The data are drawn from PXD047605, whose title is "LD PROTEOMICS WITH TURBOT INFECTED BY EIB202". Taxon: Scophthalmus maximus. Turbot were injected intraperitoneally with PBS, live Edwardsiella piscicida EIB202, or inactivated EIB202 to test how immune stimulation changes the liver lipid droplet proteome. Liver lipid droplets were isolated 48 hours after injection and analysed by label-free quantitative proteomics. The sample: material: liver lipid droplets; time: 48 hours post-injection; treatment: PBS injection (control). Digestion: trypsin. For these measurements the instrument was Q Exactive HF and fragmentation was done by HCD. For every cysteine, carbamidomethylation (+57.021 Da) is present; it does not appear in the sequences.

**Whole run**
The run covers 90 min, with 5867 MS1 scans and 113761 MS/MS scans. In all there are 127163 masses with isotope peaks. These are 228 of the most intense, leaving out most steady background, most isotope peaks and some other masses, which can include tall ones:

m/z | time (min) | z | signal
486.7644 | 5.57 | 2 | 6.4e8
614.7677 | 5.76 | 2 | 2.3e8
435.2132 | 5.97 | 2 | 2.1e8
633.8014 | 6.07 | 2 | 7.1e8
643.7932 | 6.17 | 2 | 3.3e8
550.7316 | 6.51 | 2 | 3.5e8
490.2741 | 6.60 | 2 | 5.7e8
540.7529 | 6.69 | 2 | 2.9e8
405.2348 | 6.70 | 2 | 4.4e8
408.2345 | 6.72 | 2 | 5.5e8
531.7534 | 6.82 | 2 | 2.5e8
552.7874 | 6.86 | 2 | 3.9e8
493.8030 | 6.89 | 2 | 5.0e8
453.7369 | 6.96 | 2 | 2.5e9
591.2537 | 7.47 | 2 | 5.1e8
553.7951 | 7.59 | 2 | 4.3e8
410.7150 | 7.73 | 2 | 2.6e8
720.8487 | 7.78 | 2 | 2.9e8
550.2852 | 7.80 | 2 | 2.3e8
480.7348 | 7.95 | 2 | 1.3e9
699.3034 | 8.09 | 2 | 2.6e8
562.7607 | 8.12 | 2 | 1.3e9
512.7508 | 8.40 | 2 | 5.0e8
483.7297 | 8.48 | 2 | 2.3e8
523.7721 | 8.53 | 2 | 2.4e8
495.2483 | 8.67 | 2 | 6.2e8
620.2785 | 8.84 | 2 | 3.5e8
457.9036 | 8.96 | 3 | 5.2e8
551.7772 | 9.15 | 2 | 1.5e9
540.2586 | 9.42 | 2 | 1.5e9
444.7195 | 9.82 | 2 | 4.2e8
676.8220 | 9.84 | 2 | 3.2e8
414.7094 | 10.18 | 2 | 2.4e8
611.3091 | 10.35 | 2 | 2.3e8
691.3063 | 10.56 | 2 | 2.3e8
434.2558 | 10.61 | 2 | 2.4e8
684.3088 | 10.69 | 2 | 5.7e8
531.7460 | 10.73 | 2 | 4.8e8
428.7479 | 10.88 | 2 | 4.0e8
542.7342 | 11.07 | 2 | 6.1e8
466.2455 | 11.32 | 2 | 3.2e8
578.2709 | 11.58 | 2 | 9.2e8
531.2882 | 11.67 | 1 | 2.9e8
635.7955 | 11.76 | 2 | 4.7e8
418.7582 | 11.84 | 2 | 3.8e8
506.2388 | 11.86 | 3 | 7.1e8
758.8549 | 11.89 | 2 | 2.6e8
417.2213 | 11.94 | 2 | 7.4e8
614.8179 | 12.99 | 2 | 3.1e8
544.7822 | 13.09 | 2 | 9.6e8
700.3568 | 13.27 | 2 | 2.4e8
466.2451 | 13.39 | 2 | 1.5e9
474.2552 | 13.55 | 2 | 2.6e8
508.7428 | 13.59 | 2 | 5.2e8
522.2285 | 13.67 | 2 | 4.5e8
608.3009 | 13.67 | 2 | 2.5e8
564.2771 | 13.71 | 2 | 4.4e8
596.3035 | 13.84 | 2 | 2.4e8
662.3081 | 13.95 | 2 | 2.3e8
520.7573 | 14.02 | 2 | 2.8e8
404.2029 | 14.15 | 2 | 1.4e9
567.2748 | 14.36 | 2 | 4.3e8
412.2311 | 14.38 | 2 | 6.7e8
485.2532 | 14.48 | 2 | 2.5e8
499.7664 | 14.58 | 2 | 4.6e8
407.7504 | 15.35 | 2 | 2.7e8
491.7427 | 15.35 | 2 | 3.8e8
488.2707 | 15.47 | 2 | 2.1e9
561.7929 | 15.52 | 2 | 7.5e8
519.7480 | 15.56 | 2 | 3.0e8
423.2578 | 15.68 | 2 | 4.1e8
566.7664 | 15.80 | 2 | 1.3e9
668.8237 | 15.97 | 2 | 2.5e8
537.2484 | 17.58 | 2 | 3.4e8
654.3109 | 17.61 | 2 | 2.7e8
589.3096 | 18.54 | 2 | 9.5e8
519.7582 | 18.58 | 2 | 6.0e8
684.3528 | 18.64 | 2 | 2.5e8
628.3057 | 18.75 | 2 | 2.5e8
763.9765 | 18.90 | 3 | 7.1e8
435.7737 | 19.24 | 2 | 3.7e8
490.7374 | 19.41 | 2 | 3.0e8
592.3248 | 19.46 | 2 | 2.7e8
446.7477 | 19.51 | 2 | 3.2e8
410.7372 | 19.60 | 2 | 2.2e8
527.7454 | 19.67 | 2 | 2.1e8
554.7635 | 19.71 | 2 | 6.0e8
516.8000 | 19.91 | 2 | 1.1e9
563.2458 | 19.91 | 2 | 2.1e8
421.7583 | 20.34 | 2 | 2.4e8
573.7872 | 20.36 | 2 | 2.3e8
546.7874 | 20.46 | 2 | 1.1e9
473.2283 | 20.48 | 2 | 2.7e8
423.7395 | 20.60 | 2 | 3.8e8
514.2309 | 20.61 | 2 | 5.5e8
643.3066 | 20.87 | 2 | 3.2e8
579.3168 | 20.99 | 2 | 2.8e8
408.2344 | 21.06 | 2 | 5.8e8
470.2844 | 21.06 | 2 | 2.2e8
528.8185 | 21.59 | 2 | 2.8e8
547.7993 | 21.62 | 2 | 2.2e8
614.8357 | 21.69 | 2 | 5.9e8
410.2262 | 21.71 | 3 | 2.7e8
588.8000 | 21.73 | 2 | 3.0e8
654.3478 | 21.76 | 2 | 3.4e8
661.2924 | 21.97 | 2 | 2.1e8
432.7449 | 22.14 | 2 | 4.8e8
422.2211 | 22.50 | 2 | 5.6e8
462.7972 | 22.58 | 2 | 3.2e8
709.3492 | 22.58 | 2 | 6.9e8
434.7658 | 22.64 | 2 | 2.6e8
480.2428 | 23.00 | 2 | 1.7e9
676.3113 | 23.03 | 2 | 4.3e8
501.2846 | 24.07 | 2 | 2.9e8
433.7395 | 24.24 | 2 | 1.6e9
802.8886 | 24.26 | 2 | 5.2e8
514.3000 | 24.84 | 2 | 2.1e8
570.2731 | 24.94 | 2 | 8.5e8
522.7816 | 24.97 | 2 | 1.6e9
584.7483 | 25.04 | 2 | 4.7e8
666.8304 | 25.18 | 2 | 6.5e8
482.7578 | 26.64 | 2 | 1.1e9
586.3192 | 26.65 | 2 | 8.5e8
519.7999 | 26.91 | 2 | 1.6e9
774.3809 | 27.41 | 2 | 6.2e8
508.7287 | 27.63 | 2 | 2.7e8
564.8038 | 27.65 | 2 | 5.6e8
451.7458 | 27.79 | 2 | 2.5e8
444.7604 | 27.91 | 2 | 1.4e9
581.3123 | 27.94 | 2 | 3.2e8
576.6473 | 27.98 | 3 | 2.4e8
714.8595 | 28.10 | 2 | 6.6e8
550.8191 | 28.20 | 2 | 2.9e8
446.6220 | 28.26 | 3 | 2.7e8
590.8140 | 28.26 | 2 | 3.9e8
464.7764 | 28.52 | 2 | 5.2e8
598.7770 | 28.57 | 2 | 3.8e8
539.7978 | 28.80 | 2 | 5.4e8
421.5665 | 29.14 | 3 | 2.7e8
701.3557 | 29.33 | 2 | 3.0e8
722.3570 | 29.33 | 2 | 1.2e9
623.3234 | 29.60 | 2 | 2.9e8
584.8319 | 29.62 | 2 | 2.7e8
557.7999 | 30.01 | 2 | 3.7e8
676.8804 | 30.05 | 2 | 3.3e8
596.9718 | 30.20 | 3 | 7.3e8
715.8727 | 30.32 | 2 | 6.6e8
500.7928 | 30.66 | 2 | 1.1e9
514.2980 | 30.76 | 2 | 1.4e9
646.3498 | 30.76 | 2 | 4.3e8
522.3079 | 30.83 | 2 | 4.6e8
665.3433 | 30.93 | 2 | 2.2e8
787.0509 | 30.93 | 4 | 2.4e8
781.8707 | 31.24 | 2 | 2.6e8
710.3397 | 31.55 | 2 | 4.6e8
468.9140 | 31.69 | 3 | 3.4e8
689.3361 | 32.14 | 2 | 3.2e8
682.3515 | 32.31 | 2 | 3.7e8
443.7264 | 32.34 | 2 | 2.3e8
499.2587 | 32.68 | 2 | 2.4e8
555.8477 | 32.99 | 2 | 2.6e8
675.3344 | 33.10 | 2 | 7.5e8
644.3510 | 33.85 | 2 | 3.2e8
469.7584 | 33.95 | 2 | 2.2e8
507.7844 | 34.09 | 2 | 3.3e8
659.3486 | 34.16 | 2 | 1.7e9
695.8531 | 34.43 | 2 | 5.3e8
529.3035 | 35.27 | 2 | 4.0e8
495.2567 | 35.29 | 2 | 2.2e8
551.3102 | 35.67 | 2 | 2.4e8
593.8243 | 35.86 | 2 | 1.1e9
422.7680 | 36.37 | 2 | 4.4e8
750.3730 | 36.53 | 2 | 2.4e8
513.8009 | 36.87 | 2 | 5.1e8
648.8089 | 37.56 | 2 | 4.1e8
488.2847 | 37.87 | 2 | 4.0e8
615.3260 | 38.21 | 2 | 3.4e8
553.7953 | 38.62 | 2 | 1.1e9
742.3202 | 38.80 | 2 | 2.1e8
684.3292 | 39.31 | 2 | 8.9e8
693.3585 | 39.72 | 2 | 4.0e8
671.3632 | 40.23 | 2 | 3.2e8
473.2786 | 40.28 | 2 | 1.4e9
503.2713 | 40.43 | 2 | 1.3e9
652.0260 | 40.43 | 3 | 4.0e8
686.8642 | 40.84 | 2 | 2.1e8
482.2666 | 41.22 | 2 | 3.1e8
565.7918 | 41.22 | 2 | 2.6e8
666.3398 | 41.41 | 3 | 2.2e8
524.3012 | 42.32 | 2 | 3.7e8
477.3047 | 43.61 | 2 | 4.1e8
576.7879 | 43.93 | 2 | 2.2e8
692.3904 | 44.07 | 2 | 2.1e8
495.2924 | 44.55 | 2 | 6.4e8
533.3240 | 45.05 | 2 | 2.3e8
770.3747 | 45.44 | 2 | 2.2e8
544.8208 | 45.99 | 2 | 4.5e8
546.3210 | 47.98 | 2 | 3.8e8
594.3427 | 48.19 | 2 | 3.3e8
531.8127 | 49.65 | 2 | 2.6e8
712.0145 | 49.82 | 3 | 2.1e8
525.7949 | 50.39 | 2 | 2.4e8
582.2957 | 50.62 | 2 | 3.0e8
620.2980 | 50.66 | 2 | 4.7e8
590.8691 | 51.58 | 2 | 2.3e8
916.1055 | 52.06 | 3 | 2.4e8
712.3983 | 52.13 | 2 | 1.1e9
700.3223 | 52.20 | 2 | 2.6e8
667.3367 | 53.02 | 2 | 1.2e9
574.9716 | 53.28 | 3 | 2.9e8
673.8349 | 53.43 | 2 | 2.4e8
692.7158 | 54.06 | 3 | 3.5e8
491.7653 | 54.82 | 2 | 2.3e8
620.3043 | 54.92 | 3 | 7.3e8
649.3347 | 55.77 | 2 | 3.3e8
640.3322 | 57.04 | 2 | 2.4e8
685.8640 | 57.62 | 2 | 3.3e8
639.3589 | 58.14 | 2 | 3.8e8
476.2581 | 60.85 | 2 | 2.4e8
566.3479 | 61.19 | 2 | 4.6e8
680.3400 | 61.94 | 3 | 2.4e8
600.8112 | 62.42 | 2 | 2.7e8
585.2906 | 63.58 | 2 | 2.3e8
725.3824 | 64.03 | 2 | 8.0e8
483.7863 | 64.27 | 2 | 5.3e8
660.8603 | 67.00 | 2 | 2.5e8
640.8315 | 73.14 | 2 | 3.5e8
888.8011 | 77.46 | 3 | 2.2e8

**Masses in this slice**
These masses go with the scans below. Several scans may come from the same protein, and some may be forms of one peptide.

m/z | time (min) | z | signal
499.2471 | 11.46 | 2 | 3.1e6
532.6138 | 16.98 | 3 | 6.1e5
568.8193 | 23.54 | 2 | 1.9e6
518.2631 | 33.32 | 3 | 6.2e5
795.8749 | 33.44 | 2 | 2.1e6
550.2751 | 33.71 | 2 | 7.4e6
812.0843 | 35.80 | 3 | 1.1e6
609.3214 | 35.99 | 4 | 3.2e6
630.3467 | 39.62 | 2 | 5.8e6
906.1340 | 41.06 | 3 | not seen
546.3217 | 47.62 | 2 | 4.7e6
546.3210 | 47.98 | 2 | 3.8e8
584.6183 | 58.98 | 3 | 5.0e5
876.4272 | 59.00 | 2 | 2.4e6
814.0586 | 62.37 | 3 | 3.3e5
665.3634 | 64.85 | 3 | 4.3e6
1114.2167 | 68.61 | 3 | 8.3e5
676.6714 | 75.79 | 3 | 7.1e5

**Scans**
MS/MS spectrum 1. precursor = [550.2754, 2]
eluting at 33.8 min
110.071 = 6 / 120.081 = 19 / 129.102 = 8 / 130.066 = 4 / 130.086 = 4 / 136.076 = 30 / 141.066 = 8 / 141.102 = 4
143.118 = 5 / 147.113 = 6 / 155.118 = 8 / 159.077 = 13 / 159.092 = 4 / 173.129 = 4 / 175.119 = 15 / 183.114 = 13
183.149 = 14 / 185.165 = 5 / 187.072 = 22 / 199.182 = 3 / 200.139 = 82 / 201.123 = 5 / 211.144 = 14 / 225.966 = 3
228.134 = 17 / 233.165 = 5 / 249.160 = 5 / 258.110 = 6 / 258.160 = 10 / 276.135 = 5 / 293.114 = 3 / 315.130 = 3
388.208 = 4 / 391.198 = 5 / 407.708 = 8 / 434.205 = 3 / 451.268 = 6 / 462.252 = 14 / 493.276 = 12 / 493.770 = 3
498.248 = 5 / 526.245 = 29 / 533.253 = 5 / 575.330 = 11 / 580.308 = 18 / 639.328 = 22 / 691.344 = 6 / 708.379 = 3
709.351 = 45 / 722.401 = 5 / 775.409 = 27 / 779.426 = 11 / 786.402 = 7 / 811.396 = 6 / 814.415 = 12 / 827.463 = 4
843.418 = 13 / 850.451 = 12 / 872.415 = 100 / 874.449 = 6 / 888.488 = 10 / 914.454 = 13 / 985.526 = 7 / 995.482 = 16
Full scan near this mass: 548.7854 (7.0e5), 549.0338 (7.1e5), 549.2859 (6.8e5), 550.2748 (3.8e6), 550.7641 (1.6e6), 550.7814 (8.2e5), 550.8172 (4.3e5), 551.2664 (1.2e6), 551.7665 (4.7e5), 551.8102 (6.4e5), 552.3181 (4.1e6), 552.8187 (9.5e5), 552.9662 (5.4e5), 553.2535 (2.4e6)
Assignments: 872.415: y6 | 200.139: a2 | 709.351: y5 | 136.076: imm(Y) | 580.308: y4 | 228.134: b2 | 175.119: y1 | 451.268: y3 | 691.344: y5-H2O | 391.198: b3 | 293.114: internal YE
Putative peptide: NLYEEYLR (prob. 99%)
Source protein: Si:ch211-11k18.4 (si:ch211-11k18.4, A0A2U9CQ70)
Likely also present: GEAGFIGFM(ox)R (2+, m/z 550.76): 187.072: b2 | 258.110: b3 | 315.130: b4 | 526.245: y4 | 639.328: y5 | 786.402: y6 | 843.418: y7 | 914.454: y8

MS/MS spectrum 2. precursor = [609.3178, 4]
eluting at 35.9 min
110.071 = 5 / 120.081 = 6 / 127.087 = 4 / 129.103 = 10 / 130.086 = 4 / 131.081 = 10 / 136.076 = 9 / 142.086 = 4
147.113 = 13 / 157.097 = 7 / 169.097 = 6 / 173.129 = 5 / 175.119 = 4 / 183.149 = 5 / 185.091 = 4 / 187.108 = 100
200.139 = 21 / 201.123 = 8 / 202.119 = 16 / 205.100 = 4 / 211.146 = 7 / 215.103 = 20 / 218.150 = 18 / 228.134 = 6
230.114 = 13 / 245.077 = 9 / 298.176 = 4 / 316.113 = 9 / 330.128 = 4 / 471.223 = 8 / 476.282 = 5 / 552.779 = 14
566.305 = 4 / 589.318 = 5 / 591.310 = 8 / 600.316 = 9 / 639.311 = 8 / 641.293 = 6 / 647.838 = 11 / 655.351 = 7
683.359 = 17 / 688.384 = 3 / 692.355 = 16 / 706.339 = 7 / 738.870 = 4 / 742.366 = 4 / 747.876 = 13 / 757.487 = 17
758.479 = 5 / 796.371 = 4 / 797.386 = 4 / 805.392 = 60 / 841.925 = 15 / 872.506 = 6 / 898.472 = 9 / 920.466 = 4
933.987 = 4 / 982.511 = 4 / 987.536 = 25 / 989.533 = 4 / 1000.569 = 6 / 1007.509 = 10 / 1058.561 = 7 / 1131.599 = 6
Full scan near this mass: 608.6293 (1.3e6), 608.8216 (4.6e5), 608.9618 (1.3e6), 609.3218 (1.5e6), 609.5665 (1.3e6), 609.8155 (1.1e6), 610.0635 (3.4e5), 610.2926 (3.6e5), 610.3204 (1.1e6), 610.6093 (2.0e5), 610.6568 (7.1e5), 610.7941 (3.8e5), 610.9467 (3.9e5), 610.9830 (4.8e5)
Assignments: 200.139: a2 | 218.150: y2 | 683.359: y12-H2O²⁺ | 692.355: y12²⁺ | 841.925: y15²⁺ | 147.113: y1 | 129.103: y1-H2O | 898.472: y16²⁺ | 136.076: imm(Y) | 471.223: b4 | 639.311: b6 | 201.123: y2-NH3 | 655.351: y18³⁺ | 228.134: b2 | 110.071: imm(H) | 982.511: y18²⁺ | 130.086: y1-NH3 | 933.987: y17²⁺
Putative peptide: NIENPAIADIYTEHAHQVTVAK (prob. 90%)
Source protein: WD repeat domain 1 (wdr1, A0A8D3ADM6)

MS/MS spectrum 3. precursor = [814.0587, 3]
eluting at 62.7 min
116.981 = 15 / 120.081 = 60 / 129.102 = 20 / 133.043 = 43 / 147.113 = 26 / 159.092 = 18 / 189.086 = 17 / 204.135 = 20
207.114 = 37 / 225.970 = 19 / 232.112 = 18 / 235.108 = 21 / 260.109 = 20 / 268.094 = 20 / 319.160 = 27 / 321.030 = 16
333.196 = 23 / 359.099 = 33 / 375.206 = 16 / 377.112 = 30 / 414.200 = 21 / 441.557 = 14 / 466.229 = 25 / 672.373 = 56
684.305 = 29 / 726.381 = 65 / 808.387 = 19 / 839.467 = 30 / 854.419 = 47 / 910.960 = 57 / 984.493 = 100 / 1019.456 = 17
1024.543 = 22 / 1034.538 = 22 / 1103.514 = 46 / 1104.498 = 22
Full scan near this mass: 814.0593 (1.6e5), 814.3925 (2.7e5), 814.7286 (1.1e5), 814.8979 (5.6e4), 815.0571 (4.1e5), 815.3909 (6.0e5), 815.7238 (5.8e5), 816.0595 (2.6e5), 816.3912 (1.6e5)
Assignments: 726.381: y6 | 120.081: imm(F) | 207.114: a2 | 839.467: y7 | 319.160: y3 | 147.113: y1 | 466.229: y4 | 1024.543: y9 | 414.200: internal DGQI | 235.108: b2 | 129.102: y1-H2O | 204.135: y2 | 808.387: p-NH3³⁺
Putative peptide: FSPN(deam)GNHFVTAGADGQIFIFDGK (prob. 75%); alternatively FSPNGN(deam)HFVTAGADGQIFIFDGK (prob. 15%)
Source protein: WD repeat domain 1 (wdr1, A0A8D3ADM6)

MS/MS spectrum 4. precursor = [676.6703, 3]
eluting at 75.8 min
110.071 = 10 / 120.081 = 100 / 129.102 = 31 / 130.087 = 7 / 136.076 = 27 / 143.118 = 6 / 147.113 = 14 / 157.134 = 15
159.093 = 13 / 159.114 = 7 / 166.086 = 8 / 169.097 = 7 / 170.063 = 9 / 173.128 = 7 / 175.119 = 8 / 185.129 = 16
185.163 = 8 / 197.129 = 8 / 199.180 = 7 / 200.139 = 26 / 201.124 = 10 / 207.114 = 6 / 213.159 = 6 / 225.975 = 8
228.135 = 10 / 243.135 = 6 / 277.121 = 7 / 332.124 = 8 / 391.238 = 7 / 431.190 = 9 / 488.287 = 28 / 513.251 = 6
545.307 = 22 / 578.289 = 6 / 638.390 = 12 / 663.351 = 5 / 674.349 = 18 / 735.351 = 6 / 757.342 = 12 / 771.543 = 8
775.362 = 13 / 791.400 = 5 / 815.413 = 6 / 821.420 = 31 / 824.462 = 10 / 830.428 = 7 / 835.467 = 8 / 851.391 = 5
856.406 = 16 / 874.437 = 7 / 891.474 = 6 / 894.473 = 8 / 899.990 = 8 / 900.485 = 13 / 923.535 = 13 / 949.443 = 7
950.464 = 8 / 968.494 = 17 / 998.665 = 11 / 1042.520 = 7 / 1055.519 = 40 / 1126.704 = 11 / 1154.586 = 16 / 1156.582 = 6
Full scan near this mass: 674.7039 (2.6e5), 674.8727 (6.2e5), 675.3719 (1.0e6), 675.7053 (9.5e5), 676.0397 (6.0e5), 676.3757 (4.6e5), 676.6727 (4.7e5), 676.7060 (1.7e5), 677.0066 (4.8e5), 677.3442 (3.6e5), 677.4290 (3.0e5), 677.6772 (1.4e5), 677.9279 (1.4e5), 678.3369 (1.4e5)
Assignments: 120.081: imm(F) | 1055.519: y9 | 129.102: y1-H2O | 821.420: y7 | 488.287: y4 | 545.307: y5 | 674.349: y6 | 968.494: y8 | 856.406: b9-H2O | 1154.586: y10 | 185.129: b2 | 157.134: a2 | 147.113: y1 | 757.342: b8-H2O | 201.124: internal TV | 431.190: internal FEGP | 950.464: y8-H2O | 391.238: y3 | 130.087: y1-NH3 | 277.121: internal FE | 1042.520: b11-H2O | 173.128: internal TV-CO | 949.443: y18-NH3²⁺
Putative peptide: LATASDDTVVSFFEGPPFK (prob. 99%)
Source protein: WD repeat domain 1 (wdr1, A0A8D3ADM6)

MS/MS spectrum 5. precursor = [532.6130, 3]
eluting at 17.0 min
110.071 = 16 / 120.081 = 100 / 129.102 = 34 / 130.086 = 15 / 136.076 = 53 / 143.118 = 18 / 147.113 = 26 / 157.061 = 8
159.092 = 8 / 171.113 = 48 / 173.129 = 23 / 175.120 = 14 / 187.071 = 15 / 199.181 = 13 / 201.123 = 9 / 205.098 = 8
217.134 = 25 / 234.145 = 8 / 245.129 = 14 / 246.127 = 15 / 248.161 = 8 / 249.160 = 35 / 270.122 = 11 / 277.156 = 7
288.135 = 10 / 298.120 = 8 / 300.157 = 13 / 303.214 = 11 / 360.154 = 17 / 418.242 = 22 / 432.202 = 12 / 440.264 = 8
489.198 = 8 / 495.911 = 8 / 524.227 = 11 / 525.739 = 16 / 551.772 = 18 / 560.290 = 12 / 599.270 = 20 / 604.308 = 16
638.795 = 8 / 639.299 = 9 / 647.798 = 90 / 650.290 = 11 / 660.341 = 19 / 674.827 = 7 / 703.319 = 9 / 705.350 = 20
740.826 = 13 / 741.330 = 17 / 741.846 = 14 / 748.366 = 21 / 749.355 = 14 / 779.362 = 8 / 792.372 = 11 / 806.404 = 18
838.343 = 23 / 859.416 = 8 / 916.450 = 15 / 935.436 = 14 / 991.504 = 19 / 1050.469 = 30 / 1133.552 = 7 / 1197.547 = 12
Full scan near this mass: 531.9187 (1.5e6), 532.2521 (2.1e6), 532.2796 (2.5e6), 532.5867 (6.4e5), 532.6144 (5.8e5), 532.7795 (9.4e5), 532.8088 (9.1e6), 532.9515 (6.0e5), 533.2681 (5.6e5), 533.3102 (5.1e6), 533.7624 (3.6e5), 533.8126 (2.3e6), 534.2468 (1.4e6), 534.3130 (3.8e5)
Assignments: 136.076: imm(Y) | 249.160: a2 | 129.102: y1-H2O | 147.113: y1 | 991.504: y9 | 660.341: y12²⁺ | 551.772: y10-NH3²⁺ | 130.086: y1-NH3 | 560.290: y10²⁺ | 859.416: b8-H2O | 234.145: y2 | 277.156: b2
Putative peptide: LYSIQGNTLKDESK (prob. 90%)
Source protein: WD repeat domain 1 (wdr1, A0A8D3ADM6)
Likely also present: LGEPFDETTADDRK (3+, m/z 531.92): 171.113: b2 | 300.157: b3 | 303.214: y2 | 418.242: y3 | 604.308: y5 | 705.350: y6 | 806.404: y7 | 935.436: y8 | 1050.469: y9

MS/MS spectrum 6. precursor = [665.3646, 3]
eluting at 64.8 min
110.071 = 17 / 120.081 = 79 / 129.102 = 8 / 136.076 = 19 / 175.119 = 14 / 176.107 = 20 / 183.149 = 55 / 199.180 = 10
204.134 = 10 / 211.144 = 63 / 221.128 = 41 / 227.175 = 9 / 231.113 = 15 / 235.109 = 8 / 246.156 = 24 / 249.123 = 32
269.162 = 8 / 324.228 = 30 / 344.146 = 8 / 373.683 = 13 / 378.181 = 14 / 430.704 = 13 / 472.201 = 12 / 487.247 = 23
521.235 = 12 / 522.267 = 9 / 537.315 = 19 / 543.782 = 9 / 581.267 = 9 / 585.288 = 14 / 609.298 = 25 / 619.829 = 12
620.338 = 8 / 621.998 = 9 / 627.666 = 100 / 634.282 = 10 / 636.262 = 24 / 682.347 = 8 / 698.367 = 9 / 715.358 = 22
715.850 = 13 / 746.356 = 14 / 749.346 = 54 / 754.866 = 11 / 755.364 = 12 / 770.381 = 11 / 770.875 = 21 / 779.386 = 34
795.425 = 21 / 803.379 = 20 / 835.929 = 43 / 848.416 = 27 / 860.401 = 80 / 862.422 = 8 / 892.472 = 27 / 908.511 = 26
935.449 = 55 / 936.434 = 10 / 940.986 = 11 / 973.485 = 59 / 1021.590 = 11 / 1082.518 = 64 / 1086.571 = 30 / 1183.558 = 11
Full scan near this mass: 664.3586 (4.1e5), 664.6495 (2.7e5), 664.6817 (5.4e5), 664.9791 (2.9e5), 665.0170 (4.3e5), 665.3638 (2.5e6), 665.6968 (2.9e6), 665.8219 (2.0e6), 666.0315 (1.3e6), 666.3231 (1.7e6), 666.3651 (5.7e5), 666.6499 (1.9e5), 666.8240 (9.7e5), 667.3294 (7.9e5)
Assignments: 627.666: y17³⁺ | 860.401: y8 | 120.081: imm(F) | 211.144: b2 | 973.485: y9 | 183.149: a2 | 835.929: y15²⁺ | 779.386: y14²⁺ | 324.228: b3 | 1086.571: y10 | 892.472: y16²⁺ | 908.511: b8 | 609.298: y5 | 246.156: y2 | 487.247: y9²⁺ | 715.358: y13²⁺ | 795.425: b7 | 770.875: y14-NH3²⁺ | 803.379: y7 | 110.071: imm(H) | 175.119: y1 | 746.356: y6 | 373.683: y6²⁺ | 430.704: y8²⁺ | 472.201: internal LQDD | 1021.590: b9 | 770.381: y14-H2O²⁺ | 199.180: internal LL-CO | 227.175: internal LL | 522.267: y4 | 344.146: internal DDI | 235.109: internal SF
Putative peptide: LPLLQDDIILGGHSFEAR (prob. 99%)
Source protein: Methylcrotonoyl-CoA carboxylase subunit alpha mitochondrial (mccc1, A0A8D3DL00)

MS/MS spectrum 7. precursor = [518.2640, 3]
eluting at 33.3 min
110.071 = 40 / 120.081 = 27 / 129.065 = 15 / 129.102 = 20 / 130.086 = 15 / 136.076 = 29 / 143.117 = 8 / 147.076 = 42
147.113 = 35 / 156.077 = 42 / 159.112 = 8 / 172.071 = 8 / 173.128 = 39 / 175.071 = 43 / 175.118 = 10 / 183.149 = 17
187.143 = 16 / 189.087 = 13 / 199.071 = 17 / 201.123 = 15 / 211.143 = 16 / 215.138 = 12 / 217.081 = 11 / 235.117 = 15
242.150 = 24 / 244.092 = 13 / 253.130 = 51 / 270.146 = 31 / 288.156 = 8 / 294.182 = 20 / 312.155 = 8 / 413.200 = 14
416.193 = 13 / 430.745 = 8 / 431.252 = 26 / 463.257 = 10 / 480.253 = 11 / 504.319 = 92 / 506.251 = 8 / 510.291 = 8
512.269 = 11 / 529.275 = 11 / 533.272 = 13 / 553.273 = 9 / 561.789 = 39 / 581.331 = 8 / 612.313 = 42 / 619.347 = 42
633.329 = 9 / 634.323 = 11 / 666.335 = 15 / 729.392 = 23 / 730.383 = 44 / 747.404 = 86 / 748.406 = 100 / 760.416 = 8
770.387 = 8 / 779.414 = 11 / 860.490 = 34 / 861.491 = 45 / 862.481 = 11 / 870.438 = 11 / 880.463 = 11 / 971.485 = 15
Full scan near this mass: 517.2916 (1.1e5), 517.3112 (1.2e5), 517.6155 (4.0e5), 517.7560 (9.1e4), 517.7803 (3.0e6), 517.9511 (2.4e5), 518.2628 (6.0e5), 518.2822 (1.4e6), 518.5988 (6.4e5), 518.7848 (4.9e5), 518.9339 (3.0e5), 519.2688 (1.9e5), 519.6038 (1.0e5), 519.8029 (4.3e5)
Assignments: 253.130: y2 | 156.077: y1 | 612.313: y11²⁺ | 110.071: imm(H) | 561.789: y10²⁺ | 136.076: imm(Y) | 199.071: b2-H2O | 666.335: y5 | 235.117: y2-H2O | 413.200: b4-H2O | 533.272: y9²⁺ | 416.193: y3 | 189.087: a2 | 779.414: y6 | 217.081: b2 | 529.275: y4 | 880.463: y7 | 553.273: y10-NH3²⁺ | 312.155: b3-H2O
Putative peptide: ESLTGNATLHLYPH (prob. 99%)
Source protein: Si:ch211-11k18.4 (si:ch211-11k18.4, A0A2U9CQ70)

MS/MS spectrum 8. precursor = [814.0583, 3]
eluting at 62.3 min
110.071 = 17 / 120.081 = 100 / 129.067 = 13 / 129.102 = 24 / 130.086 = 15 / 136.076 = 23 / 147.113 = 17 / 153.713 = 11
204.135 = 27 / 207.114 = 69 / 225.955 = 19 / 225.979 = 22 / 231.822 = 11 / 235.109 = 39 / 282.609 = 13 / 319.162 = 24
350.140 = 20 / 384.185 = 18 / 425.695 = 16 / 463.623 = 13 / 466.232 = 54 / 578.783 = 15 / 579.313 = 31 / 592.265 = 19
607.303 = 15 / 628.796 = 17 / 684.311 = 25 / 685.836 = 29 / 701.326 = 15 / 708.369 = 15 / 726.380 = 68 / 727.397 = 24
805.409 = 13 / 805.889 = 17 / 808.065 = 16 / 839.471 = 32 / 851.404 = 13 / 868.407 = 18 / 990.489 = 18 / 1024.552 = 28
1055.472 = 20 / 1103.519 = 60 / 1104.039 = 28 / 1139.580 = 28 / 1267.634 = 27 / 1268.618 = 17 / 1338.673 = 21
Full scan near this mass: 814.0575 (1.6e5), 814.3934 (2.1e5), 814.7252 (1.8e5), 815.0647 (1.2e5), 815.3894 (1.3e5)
Assignments: 120.081: imm(F) | 207.114: a2 | 726.380: y6 | 1103.519: y21²⁺ | 466.232: y4 | 235.109: b2 | 839.471: y7 | 579.313: y5 | 1139.580: y10 | 1024.552: y9 | 1267.634: y12 | 204.135: y2 | 319.162: y3 | 129.102: y1-H2O | 1338.673: y13 | 110.071: imm(H) | 147.113: y1 | 808.065: p-H2O³⁺ | 708.369: y6-H2O | 130.086: y1-NH3 | 129.067: internal AG
Putative peptide: FSPN(deam)GNHFVTAGADGQIFIFDGK (prob. 75%); alternatively FSPNGN(deam)HFVTAGADGQIFIFDGK (prob. 10%)
Source protein: WD repeat domain 1 (wdr1, A0A8D3ADM6)

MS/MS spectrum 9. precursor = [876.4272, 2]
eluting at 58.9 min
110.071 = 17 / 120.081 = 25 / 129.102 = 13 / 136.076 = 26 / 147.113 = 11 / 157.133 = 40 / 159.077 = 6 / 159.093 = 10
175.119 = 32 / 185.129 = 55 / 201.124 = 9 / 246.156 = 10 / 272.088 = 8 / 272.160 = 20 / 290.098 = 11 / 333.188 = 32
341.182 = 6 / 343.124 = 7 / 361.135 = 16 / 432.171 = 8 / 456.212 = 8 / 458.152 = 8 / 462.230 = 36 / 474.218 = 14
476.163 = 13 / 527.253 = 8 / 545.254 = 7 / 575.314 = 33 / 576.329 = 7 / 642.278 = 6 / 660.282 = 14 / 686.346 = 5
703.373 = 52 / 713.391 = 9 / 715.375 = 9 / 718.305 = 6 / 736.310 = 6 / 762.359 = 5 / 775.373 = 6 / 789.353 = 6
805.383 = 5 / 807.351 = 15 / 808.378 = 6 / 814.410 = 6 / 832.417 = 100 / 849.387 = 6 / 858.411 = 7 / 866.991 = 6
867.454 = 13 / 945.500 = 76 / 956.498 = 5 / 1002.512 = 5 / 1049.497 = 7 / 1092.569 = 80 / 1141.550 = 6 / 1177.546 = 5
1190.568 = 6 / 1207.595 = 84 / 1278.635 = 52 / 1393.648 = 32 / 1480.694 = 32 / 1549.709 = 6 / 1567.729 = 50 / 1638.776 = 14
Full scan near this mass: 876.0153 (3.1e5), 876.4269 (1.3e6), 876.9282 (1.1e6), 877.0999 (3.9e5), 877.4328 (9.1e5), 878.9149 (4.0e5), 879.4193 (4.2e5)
Assignments: 832.417: y7 | 1207.595: y10 | 1092.569: y9 | 945.500: y8 | 185.129: b2 | 1278.635: y11 | 703.373: y6 | 1567.729: y14 | 157.133: a2 | 462.230: y4 | 575.314: y5 | 1393.648: y12 | 1480.694: y13 | 175.119: y1 | 333.188: y3 | 120.081: imm(F) | 272.160: b3 | 361.135: internal ASSD | 807.351: b8 | 1638.776: y15 | 474.218: b5 | 660.282: b7 | 290.098: internal SSD | 246.156: y2 | 456.212: b5-H2O | 272.088: internal SSD-H2O | 545.254: b6 | 341.182: b4-H2O | 814.410: y7-H2O | 642.278: b7-H2O | 1190.568: y10-NH3 | 1549.709: y14-H2O | 159.077: internal AS | 1177.546: b11 | 686.346: y6-NH3
Putative peptide: IASSDADFLEQLESAR (prob. 99%)
Source protein: Methylcrotonoyl-CoA carboxylase subunit alpha mitochondrial (mccc1, A0A8D3DL00)

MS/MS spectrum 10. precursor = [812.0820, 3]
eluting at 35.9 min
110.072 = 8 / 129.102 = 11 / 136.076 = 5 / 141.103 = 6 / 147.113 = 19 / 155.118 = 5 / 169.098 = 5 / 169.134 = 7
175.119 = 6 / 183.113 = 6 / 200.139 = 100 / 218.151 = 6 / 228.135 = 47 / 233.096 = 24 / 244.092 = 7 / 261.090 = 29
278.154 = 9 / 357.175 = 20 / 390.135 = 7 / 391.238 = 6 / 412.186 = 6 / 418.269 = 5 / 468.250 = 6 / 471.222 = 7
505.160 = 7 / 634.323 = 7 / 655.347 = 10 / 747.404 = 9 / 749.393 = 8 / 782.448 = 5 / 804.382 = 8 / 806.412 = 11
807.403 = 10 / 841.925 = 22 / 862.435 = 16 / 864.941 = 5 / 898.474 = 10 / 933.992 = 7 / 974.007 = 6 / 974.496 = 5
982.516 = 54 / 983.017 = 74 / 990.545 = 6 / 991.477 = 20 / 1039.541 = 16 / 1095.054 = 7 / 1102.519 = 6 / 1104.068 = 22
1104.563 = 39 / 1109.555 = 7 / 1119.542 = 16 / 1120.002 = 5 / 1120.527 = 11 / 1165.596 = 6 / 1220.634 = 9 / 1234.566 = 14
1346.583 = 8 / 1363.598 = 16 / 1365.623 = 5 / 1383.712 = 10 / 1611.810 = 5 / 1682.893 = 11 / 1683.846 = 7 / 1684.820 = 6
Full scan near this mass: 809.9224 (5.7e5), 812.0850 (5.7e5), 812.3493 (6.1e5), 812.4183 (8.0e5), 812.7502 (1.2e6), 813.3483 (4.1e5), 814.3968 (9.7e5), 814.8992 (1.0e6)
The same neutral mass as scan 2, at another charge and at about the same time. The peaks in common include scan 2's b2, b4, y1, y2, y15²⁺, y16²⁺, y17²⁺ and y18²⁺.
Assignments: 200.139: a2 | 983.017: y18²⁺ M+1 | 982.516: y18²⁺ | 228.135: b2 | 1104.563: y20²⁺ M+1 | 841.925: y15²⁺ | 1104.068: y20²⁺ | 357.175: b3 | 147.113: y1 | 1039.541: y19²⁺ | 129.102: y1-H2O | 806.412: y14²⁺ | 898.474: y16²⁺ | 1383.712: y12 | 1220.634: y11 | 110.072: imm(H) | 933.992: y17²⁺ | 244.092: internal EN | 471.222: b4 | 1095.054: y20-H2O²⁺ | 141.103: internal PA-CO | 990.545: y9 | 218.151: y2 | 468.250: internal PAIAD | 974.007: y18-NH3²⁺ | 412.186: internal ENPA | 418.269: y4 | 169.098: internal PA | 782.448: y7 | 136.076: imm(Y) | 1611.810: y14
Putative peptide: NIENPAIADIYTEHAHQVTVAK (prob. 99%)
Source protein: WD repeat domain 1 (wdr1, A0A8D3ADM6)
Likely also present: MEEDQEDLNELMK (2+, m/z 812.35): 261.090: b2 | 278.154: y2 | 390.135: b3 | 391.238: y3 | 505.160: b4 | 634.323: y5 | 747.404: y6 | 862.435: y7 | 991.477: y8 | 1119.542: y9 | 1234.566: y10 | 1363.598: y11

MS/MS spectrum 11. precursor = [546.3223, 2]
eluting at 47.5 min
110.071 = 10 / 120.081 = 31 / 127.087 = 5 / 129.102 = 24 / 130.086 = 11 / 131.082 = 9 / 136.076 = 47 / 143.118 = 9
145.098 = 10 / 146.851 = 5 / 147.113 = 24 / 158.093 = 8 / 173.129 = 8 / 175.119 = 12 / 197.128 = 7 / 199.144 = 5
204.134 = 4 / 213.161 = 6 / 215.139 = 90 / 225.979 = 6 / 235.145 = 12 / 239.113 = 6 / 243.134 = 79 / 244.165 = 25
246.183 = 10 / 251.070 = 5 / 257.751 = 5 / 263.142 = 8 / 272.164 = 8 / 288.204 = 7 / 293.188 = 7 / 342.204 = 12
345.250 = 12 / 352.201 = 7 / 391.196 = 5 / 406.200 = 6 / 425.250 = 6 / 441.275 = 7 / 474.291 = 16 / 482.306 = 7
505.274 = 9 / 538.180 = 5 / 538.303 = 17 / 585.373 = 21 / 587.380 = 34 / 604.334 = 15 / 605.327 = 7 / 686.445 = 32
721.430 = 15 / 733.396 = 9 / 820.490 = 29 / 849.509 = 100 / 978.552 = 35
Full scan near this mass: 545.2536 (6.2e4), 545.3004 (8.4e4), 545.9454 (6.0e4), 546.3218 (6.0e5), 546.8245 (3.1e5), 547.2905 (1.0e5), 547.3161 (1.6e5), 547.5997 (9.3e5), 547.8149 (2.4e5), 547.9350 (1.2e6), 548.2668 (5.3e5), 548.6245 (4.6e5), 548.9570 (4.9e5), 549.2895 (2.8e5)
Assignments: 849.509: y7 | 215.139: a2 | 243.134: b2 | 136.076: imm(Y) | 978.552: y8 | 587.380: y5 | 686.445: y6 | 147.113: y1 | 129.102: y1-H2O | 474.291: y4 | 235.145: internal YV-CO | 345.250: y3 | 342.204: internal VLE | 130.086: y1-NH3 | 246.183: y2 | 505.274: b4 | 263.142: internal YV | 406.200: b3 | 425.250: y7²⁺ | 213.161: internal VL | 199.144: internal VV
Putative peptide: LEYVLEVVK (prob. 99%)
Source protein: Si:ch211-11k18.4 (si:ch211-11k18.4, A0A2U9CQ70)

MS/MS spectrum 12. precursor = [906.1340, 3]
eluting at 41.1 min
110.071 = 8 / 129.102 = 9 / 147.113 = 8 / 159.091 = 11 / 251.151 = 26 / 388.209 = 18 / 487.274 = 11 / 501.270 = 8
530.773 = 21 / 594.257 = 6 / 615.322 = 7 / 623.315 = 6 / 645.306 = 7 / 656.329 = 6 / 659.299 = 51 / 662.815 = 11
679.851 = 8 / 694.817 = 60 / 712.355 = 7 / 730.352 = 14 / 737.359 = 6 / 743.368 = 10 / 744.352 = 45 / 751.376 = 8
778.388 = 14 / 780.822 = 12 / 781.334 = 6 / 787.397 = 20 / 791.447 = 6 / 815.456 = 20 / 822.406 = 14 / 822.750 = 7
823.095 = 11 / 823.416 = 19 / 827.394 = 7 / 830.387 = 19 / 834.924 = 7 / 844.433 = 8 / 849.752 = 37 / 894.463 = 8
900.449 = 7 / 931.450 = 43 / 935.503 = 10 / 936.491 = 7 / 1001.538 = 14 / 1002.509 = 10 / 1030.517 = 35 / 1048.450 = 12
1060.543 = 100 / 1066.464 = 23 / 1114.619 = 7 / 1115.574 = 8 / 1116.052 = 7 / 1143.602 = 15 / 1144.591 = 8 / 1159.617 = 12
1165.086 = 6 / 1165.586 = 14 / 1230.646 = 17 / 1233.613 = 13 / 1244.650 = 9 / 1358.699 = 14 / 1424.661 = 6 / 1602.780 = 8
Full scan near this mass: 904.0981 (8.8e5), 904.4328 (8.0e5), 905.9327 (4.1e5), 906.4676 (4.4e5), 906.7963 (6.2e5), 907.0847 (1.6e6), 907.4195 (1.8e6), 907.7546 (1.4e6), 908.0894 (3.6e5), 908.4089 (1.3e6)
Assignments: 931.450: y9 | 1030.517: y10 | 251.151: b2 | 787.397: b14²⁺ | 815.456: b8 | 830.387: y8 | 388.209: b3 | 1143.602: y11 | 778.388: b14-H2O²⁺ | 1165.586: y22²⁺ M+1 | 1001.538: b9 | 1358.699: b12 | 1233.613: y23²⁺ | 487.274: b4 | 159.091: imm(W) | 743.368: y7 | 1244.650: y12 | 129.102: y1-H2O | 1115.574: y21²⁺ | 501.270: b9²⁺ | 679.851: b12²⁺ | 1602.780: y15 | 110.071: imm(H) | 147.113: y1 | 615.322: b11²⁺ | 822.750: y23³⁺ | 900.449: p-NH3³⁺ | 1114.619: b10 | 834.924: b15-H2O²⁺ | 656.329: y6 | 1165.086: y22²⁺
Putative peptide: LHHVSGLAWIDENTLVTSSHDASVK (prob. 90%)
Source protein: WD repeat domain 1 (wdr1, A0A8D3ADM6)

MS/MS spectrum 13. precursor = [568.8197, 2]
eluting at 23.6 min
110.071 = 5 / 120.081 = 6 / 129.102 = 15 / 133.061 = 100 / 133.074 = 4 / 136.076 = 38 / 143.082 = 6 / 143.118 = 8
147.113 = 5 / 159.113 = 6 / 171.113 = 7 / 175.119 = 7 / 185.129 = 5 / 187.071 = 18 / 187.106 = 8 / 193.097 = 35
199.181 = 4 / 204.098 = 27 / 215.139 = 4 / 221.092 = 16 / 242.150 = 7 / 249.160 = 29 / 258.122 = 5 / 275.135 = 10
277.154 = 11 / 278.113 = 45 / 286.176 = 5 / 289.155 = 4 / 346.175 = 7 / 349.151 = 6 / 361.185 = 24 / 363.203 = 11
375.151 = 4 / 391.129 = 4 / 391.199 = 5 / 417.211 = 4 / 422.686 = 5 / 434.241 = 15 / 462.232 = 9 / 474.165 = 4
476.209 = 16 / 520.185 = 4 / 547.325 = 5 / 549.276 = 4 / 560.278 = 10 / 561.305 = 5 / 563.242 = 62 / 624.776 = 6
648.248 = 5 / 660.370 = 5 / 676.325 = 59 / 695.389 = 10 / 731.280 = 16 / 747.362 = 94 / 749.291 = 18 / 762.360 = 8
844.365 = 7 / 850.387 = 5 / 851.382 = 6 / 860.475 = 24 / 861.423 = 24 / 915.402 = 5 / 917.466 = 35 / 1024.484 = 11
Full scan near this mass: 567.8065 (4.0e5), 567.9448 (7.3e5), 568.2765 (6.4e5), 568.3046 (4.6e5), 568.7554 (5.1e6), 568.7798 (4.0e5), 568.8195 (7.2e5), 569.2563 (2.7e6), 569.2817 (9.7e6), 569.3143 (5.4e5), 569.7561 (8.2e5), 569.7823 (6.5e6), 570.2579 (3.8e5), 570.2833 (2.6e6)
Assignments: none made
Putative peptide: no confident match

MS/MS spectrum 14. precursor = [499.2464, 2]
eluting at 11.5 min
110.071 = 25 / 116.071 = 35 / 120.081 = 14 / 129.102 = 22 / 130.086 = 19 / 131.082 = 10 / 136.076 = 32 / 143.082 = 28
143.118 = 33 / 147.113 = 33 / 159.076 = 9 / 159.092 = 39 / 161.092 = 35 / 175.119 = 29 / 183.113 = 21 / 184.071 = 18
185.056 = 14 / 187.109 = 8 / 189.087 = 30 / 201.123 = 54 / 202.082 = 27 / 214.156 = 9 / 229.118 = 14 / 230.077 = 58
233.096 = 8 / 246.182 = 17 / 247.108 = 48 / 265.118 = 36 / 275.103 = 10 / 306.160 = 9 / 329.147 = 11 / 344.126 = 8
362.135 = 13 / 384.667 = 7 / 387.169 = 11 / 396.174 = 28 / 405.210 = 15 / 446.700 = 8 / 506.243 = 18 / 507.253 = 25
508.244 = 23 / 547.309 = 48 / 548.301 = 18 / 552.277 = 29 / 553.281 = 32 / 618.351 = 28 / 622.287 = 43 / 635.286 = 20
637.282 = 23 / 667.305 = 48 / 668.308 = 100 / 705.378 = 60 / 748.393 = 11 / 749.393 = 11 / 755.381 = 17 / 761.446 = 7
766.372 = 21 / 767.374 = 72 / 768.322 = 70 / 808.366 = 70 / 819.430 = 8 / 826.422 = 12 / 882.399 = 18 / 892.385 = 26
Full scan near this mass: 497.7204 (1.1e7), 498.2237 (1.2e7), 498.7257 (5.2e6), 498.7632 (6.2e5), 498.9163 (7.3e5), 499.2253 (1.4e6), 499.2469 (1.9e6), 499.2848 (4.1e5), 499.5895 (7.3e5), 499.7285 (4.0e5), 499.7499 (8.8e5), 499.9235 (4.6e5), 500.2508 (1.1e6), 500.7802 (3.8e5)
Assignments: 705.378: y7 | 547.309: y5 | 265.118: a2 | 147.113: y1 | 136.076: imm(Y) | 618.351: y6 | 129.102: y1-H2O | 130.086: y1-NH3 | 246.182: y2 | 362.135: b3-H2O | 275.103: b2-H2O
Putative peptide: EYSASDVVK (prob. 99%)
Source protein: WD repeat domain 1 (wdr1, A0A8D3ADM6)

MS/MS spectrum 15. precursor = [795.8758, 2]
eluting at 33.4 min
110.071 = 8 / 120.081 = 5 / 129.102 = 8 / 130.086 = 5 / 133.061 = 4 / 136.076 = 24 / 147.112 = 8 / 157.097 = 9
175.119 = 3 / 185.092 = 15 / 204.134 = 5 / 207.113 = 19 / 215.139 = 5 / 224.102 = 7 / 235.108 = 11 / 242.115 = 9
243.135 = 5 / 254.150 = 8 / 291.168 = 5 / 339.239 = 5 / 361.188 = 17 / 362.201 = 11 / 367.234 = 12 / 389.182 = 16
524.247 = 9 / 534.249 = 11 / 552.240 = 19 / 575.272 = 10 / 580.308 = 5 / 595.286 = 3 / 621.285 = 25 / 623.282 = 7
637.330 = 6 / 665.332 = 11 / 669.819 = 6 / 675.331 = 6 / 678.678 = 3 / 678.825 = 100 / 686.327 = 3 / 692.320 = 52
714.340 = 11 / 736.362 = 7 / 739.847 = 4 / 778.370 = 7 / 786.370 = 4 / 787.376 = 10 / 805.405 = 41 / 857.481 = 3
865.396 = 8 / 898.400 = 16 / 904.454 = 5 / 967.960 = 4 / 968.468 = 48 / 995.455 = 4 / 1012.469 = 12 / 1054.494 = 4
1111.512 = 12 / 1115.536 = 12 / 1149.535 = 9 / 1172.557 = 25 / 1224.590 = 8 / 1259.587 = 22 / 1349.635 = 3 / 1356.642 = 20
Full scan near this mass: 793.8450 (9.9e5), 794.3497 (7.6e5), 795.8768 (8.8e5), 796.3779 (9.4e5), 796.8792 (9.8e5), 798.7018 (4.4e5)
Assignments: 678.825: y14²⁺ | 692.320: y8 | 968.468: y10 | 805.405: y9 | 621.285: y7 | 1172.557: y12 | 136.076: imm(Y) | 1259.587: y13 | 1356.642: y14 | 207.113: a2 | 389.182: internal PSGF | 185.092: internal PS | 1115.536: y11 | 665.332: internal PSGFYI | 362.201: y4 | 534.249: y6 | 714.340: y15²⁺ | 235.108: b2 | 157.097: internal PS-CO | 242.115: internal PSG | 147.112: y1 | 129.102: y1-H2O | 623.282: b6 | 224.102: internal PSG-H2O | 669.819: y14-H2O²⁺ | 291.168: y3 | 120.081: imm(F) | 130.086: y1-NH3 | 204.134: y2 | 595.286: a6
Putative peptide: YAPSGFYIASGDASGK (prob. 99%)
Source protein: WD repeat domain 1 (wdr1, A0A8D3ADM6)
Likely also present: IESIHFSDQFSGPK (2+, m/z 796.39): 243.135: b2 | 580.308: b5 | 778.370: y7 | 1012.469: y9 | 1149.535: y10

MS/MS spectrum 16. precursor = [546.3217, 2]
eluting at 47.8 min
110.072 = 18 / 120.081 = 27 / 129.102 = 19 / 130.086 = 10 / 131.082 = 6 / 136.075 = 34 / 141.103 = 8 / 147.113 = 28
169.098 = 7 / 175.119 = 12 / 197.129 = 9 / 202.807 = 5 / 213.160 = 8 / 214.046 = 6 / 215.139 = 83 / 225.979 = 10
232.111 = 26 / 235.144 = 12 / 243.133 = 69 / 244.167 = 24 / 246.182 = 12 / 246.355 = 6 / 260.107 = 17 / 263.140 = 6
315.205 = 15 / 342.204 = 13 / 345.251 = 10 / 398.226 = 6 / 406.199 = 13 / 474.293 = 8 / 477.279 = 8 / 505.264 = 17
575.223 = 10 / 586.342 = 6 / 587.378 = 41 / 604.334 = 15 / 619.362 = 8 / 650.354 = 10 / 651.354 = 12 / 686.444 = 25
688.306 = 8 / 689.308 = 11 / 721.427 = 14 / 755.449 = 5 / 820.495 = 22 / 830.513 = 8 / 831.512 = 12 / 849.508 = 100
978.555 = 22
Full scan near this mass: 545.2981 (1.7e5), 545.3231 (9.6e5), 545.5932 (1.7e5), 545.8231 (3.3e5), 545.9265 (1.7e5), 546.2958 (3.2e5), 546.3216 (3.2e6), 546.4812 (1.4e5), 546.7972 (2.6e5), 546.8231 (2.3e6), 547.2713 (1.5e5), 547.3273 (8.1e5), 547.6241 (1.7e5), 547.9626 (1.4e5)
Same precursor as scan 11 and at about the same time. Recurring here: scan 11's y1, y2, y3, y4, y5, y6, y7 and y8.
Assignments: 849.508: y7 | 215.139: a2 | 243.133: b2 | 587.378: y5 | 136.075: imm(Y) | 147.113: y1 | 686.444: y6 | 978.555: y8 | 129.102: y1-H2O | 505.264: b4 | 342.204: internal VLE | 406.199: b3 | 831.512: y7-H2O | 235.144: internal YV-CO | 246.182: y2 | 130.086: y1-NH3 | 345.251: y3 | 474.293: y4 | 213.160: internal VL | 263.140: internal YV
Putative peptide: LEYVLEVVK (prob. 99%)
Source protein: Si:ch211-11k18.4 (si:ch211-11k18.4, A0A2U9CQ70)

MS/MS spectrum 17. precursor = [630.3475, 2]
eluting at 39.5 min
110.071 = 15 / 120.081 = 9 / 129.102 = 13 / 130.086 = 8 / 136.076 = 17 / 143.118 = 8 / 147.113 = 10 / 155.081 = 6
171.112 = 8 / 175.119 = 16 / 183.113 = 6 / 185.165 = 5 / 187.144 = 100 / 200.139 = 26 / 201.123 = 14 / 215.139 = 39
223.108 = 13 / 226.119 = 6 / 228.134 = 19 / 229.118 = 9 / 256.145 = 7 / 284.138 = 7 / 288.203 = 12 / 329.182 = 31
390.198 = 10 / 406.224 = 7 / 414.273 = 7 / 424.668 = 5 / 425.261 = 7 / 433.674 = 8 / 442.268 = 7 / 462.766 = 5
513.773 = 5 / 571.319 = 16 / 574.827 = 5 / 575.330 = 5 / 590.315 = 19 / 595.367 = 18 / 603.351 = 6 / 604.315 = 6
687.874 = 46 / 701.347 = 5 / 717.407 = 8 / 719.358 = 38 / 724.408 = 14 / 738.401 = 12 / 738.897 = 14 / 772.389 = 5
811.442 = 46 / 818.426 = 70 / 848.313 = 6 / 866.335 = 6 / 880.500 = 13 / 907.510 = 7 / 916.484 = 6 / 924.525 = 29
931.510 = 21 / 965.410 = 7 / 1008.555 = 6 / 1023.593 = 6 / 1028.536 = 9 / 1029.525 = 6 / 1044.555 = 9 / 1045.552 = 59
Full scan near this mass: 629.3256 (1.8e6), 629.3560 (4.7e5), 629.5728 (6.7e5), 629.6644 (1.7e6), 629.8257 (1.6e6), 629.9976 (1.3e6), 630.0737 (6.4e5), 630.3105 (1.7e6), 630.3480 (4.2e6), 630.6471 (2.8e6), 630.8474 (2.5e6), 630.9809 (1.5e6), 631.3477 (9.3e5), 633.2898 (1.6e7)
Assignments: 187.144: a2 | 818.426: y7 | 1045.552: y9 | 215.139: b2 | 719.358: y6 | 329.182: b3 | 931.510: y8 | 590.315: y5 | 201.123: internal SL | 129.102: y1-H2O | 147.113: y1 | 390.198: y3 | 229.118: internal VE | 130.086: y1-NH3 | 442.268: b4 | 414.273: a4 | 183.113: internal SL-H2O | 701.347: y6-H2O
Putative peptide: TLNIVESLNEK (prob. 99%)
Source protein: Si:ch211-11k18.4 (si:ch211-11k18.4, A0A2U9CQ70)
Likely also present: IGGM(ox)QM(ox)DTVLSEGLHLR (3+, m/z 630.31): 171.112: b2 | 175.119: y1 | 228.134: b3 | 288.203: y2 | 425.261: y3 | 595.367: y5 | 724.408: y6 | 811.442: y7 | 866.335: b8 | 924.525: y8 | 965.410: b9 | 1023.593: y9

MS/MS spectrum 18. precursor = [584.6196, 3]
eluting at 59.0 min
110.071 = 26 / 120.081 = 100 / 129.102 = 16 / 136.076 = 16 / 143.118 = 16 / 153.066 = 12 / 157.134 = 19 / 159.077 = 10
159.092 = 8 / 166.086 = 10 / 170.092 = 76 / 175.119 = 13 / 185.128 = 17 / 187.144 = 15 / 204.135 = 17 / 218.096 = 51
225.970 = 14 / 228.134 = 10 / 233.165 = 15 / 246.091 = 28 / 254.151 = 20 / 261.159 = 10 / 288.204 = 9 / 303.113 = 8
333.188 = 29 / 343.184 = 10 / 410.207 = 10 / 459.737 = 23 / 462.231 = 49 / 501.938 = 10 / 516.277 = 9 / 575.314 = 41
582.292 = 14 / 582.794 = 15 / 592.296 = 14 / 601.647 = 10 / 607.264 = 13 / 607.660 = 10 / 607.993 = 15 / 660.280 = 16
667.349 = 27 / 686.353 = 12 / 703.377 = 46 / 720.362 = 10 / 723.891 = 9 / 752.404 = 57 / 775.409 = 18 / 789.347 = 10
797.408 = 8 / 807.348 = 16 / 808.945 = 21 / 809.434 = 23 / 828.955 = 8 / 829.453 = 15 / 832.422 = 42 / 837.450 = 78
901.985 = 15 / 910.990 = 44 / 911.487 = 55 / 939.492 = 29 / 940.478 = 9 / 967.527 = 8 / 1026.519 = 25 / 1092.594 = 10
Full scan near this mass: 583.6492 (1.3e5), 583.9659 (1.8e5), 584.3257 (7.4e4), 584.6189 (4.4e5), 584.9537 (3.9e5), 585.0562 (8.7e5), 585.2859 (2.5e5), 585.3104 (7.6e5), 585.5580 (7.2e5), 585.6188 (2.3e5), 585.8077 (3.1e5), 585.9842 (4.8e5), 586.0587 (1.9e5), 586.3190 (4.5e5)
The same neutral mass as scan 9, in a different charge state and at about the same time. Shared peaks include that scan's b7, b8, y1, y3, y4, y5, y6 and y7.
Assignments: 120.081: imm(F) | 462.231: y4 | 703.377: y6 | 832.422: y7 | 575.314: y5 | 333.188: y3 | 254.151: b3-H2O | 157.134: a2 | 185.128: b2 | 807.348: b8 | 660.280: b7 | 175.119: y1 | 686.353: y6-NH3 | 343.184: y6-H2O²⁺ | 789.347: b8-H2O
Putative peptide: IASSDADFLEQLESAR (prob. 99%)
Source protein: Methylcrotonoyl-CoA carboxylase subunit alpha mitochondrial (mccc1, A0A8D3DL00)
Likely also present: NMGTLFGLGLGLHSPLHTGTEGK (4+, m/z 585.06): 204.135: y2 | 246.091: b2 | 303.113: b3 | 592.296: y6 | 939.492: y9 | 1026.519: y10

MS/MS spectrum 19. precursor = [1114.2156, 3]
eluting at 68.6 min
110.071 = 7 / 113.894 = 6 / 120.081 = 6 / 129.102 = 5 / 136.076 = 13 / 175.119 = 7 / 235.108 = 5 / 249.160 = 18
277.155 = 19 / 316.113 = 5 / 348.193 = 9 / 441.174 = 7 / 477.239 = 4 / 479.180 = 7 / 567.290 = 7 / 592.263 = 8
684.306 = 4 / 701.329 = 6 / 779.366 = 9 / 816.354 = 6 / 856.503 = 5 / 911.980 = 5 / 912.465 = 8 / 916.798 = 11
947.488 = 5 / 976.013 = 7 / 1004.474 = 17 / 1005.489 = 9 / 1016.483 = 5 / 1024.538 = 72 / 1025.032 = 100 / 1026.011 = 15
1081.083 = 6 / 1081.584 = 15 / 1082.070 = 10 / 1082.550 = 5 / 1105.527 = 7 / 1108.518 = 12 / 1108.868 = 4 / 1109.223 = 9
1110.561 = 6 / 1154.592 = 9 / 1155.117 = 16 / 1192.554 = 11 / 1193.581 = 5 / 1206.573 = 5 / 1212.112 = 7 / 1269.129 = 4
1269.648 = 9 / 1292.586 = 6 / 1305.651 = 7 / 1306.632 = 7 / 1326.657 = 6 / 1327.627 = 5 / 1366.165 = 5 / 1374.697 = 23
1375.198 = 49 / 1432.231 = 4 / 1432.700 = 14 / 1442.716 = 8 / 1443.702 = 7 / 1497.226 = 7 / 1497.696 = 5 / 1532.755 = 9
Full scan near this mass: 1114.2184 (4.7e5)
Assignments: 1025.032: y19²⁺ M+1 | 1024.538: y19²⁺ | 1375.198: y25²⁺ | 277.155: b2 | 249.160: a2 | 1004.474: y8 | 1081.584: y20²⁺ M+1 | 1432.700: y26²⁺ | 136.076: imm(Y) | 1108.518: p-NH3³⁺ | 1192.554: y10 | 1532.755: y28²⁺ | 348.193: b3 | 1269.648: y23²⁺ | 779.366: y6 | 1154.592: y21²⁺ | 1442.716: y12 | 592.263: b5 | 1105.527: y9 | 479.180: internal YAED | 110.071: imm(H) | 567.290: y4 | 175.119: y1 | 1212.112: y22²⁺ | 976.013: y18²⁺ | 1305.651: y11 | 1497.226: y27²⁺ | 1081.083: y20²⁺ | 120.081: imm(F) | 1326.657: y24²⁺ | 1366.165: y25-H2O²⁺ | 235.108: internal YA | 316.113: internal AED | 947.488: y17²⁺ | 911.980: y16²⁺ | 477.239: b4
Putative peptide: IYAEDPNN(deam)DFLPGAGPLLHLSTPQPDQYTR (prob. 40%); alternatively IYAEDPNNDFLPGAGPLLHLSTPQPDQYTR as its M+1 isotope (prob. 25%); alternatively IYAEDPN(deam)NDFLPGAGPLLHLSTPQPDQYTR (prob. 20%)
Source protein: Methylcrotonoyl-CoA carboxylase subunit alpha mitochondrial (mccc1, A0A8D3DL00)

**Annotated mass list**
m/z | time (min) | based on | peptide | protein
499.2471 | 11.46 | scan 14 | EYSASDVVK | wdr1
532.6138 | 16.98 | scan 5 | LYSIQGNTLKDESK | wdr1
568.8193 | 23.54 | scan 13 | unassigned | -
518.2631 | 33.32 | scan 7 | ESLTGNATLHLYPH | si:ch211-11k18.4
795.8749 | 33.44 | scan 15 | YAPSGFYIASGDASGK | wdr1
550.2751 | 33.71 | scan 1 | NLYEEYLR | si:ch211-11k18.4
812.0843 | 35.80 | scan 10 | NIENPAIADIYTEHAHQVTVAK | wdr1
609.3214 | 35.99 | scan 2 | NIENPAIADIYTEHAHQVTVAK | wdr1
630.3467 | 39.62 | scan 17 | TLNIVESLNEK | si:ch211-11k18.4
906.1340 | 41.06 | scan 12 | LHHVSGLAWIDENTLVTSSHDASVK | wdr1
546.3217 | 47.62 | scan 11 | LEYVLEVVK | si:ch211-11k18.4
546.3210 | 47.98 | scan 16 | LEYVLEVVK | si:ch211-11k18.4
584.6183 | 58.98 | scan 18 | IASSDADFLEQLESAR | mccc1
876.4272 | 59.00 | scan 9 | IASSDADFLEQLESAR | mccc1
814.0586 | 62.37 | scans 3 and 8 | FSPN(deam)GNHFVTAGADGQIFIFDGK (uncertain) | wdr1
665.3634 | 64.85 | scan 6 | LPLLQDDIILGGHSFEAR | mccc1
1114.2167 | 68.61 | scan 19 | IYAEDPNN(deam)DFLPGAGPLLHLSTPQPDQYTR (uncertain) | mccc1
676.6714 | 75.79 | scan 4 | LATASDDTVVSFFEGPPFK | wdr1

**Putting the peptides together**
- Scans 1, 7, 11, 16 and 17: 4 peptides of Si:ch211-11k18.4 (si:ch211-11k18.4, A0A2U9CQ70). These scans cover residues 105-118, 195-205, 421-429 and 434-441 of its 451 residues.
- Scans 2, 3, 4, 5, 8, 10, 12, 14 and 15: 7 peptides of WD repeat domain 1 (wdr1, A0A8D3ADM6). These scans cover residues 52-89, 170-188, 205-227, 400-408, 474-487 and 579-603 of its 609 residues.
- Scans 6, 9, 18 and 19: 3 peptides of Methylcrotonoyl-CoA carboxylase subunit alpha mitochondrial (mccc1, A0A8D3DL00). These scans cover residues 206-221 and 357-404 of its 752 residues.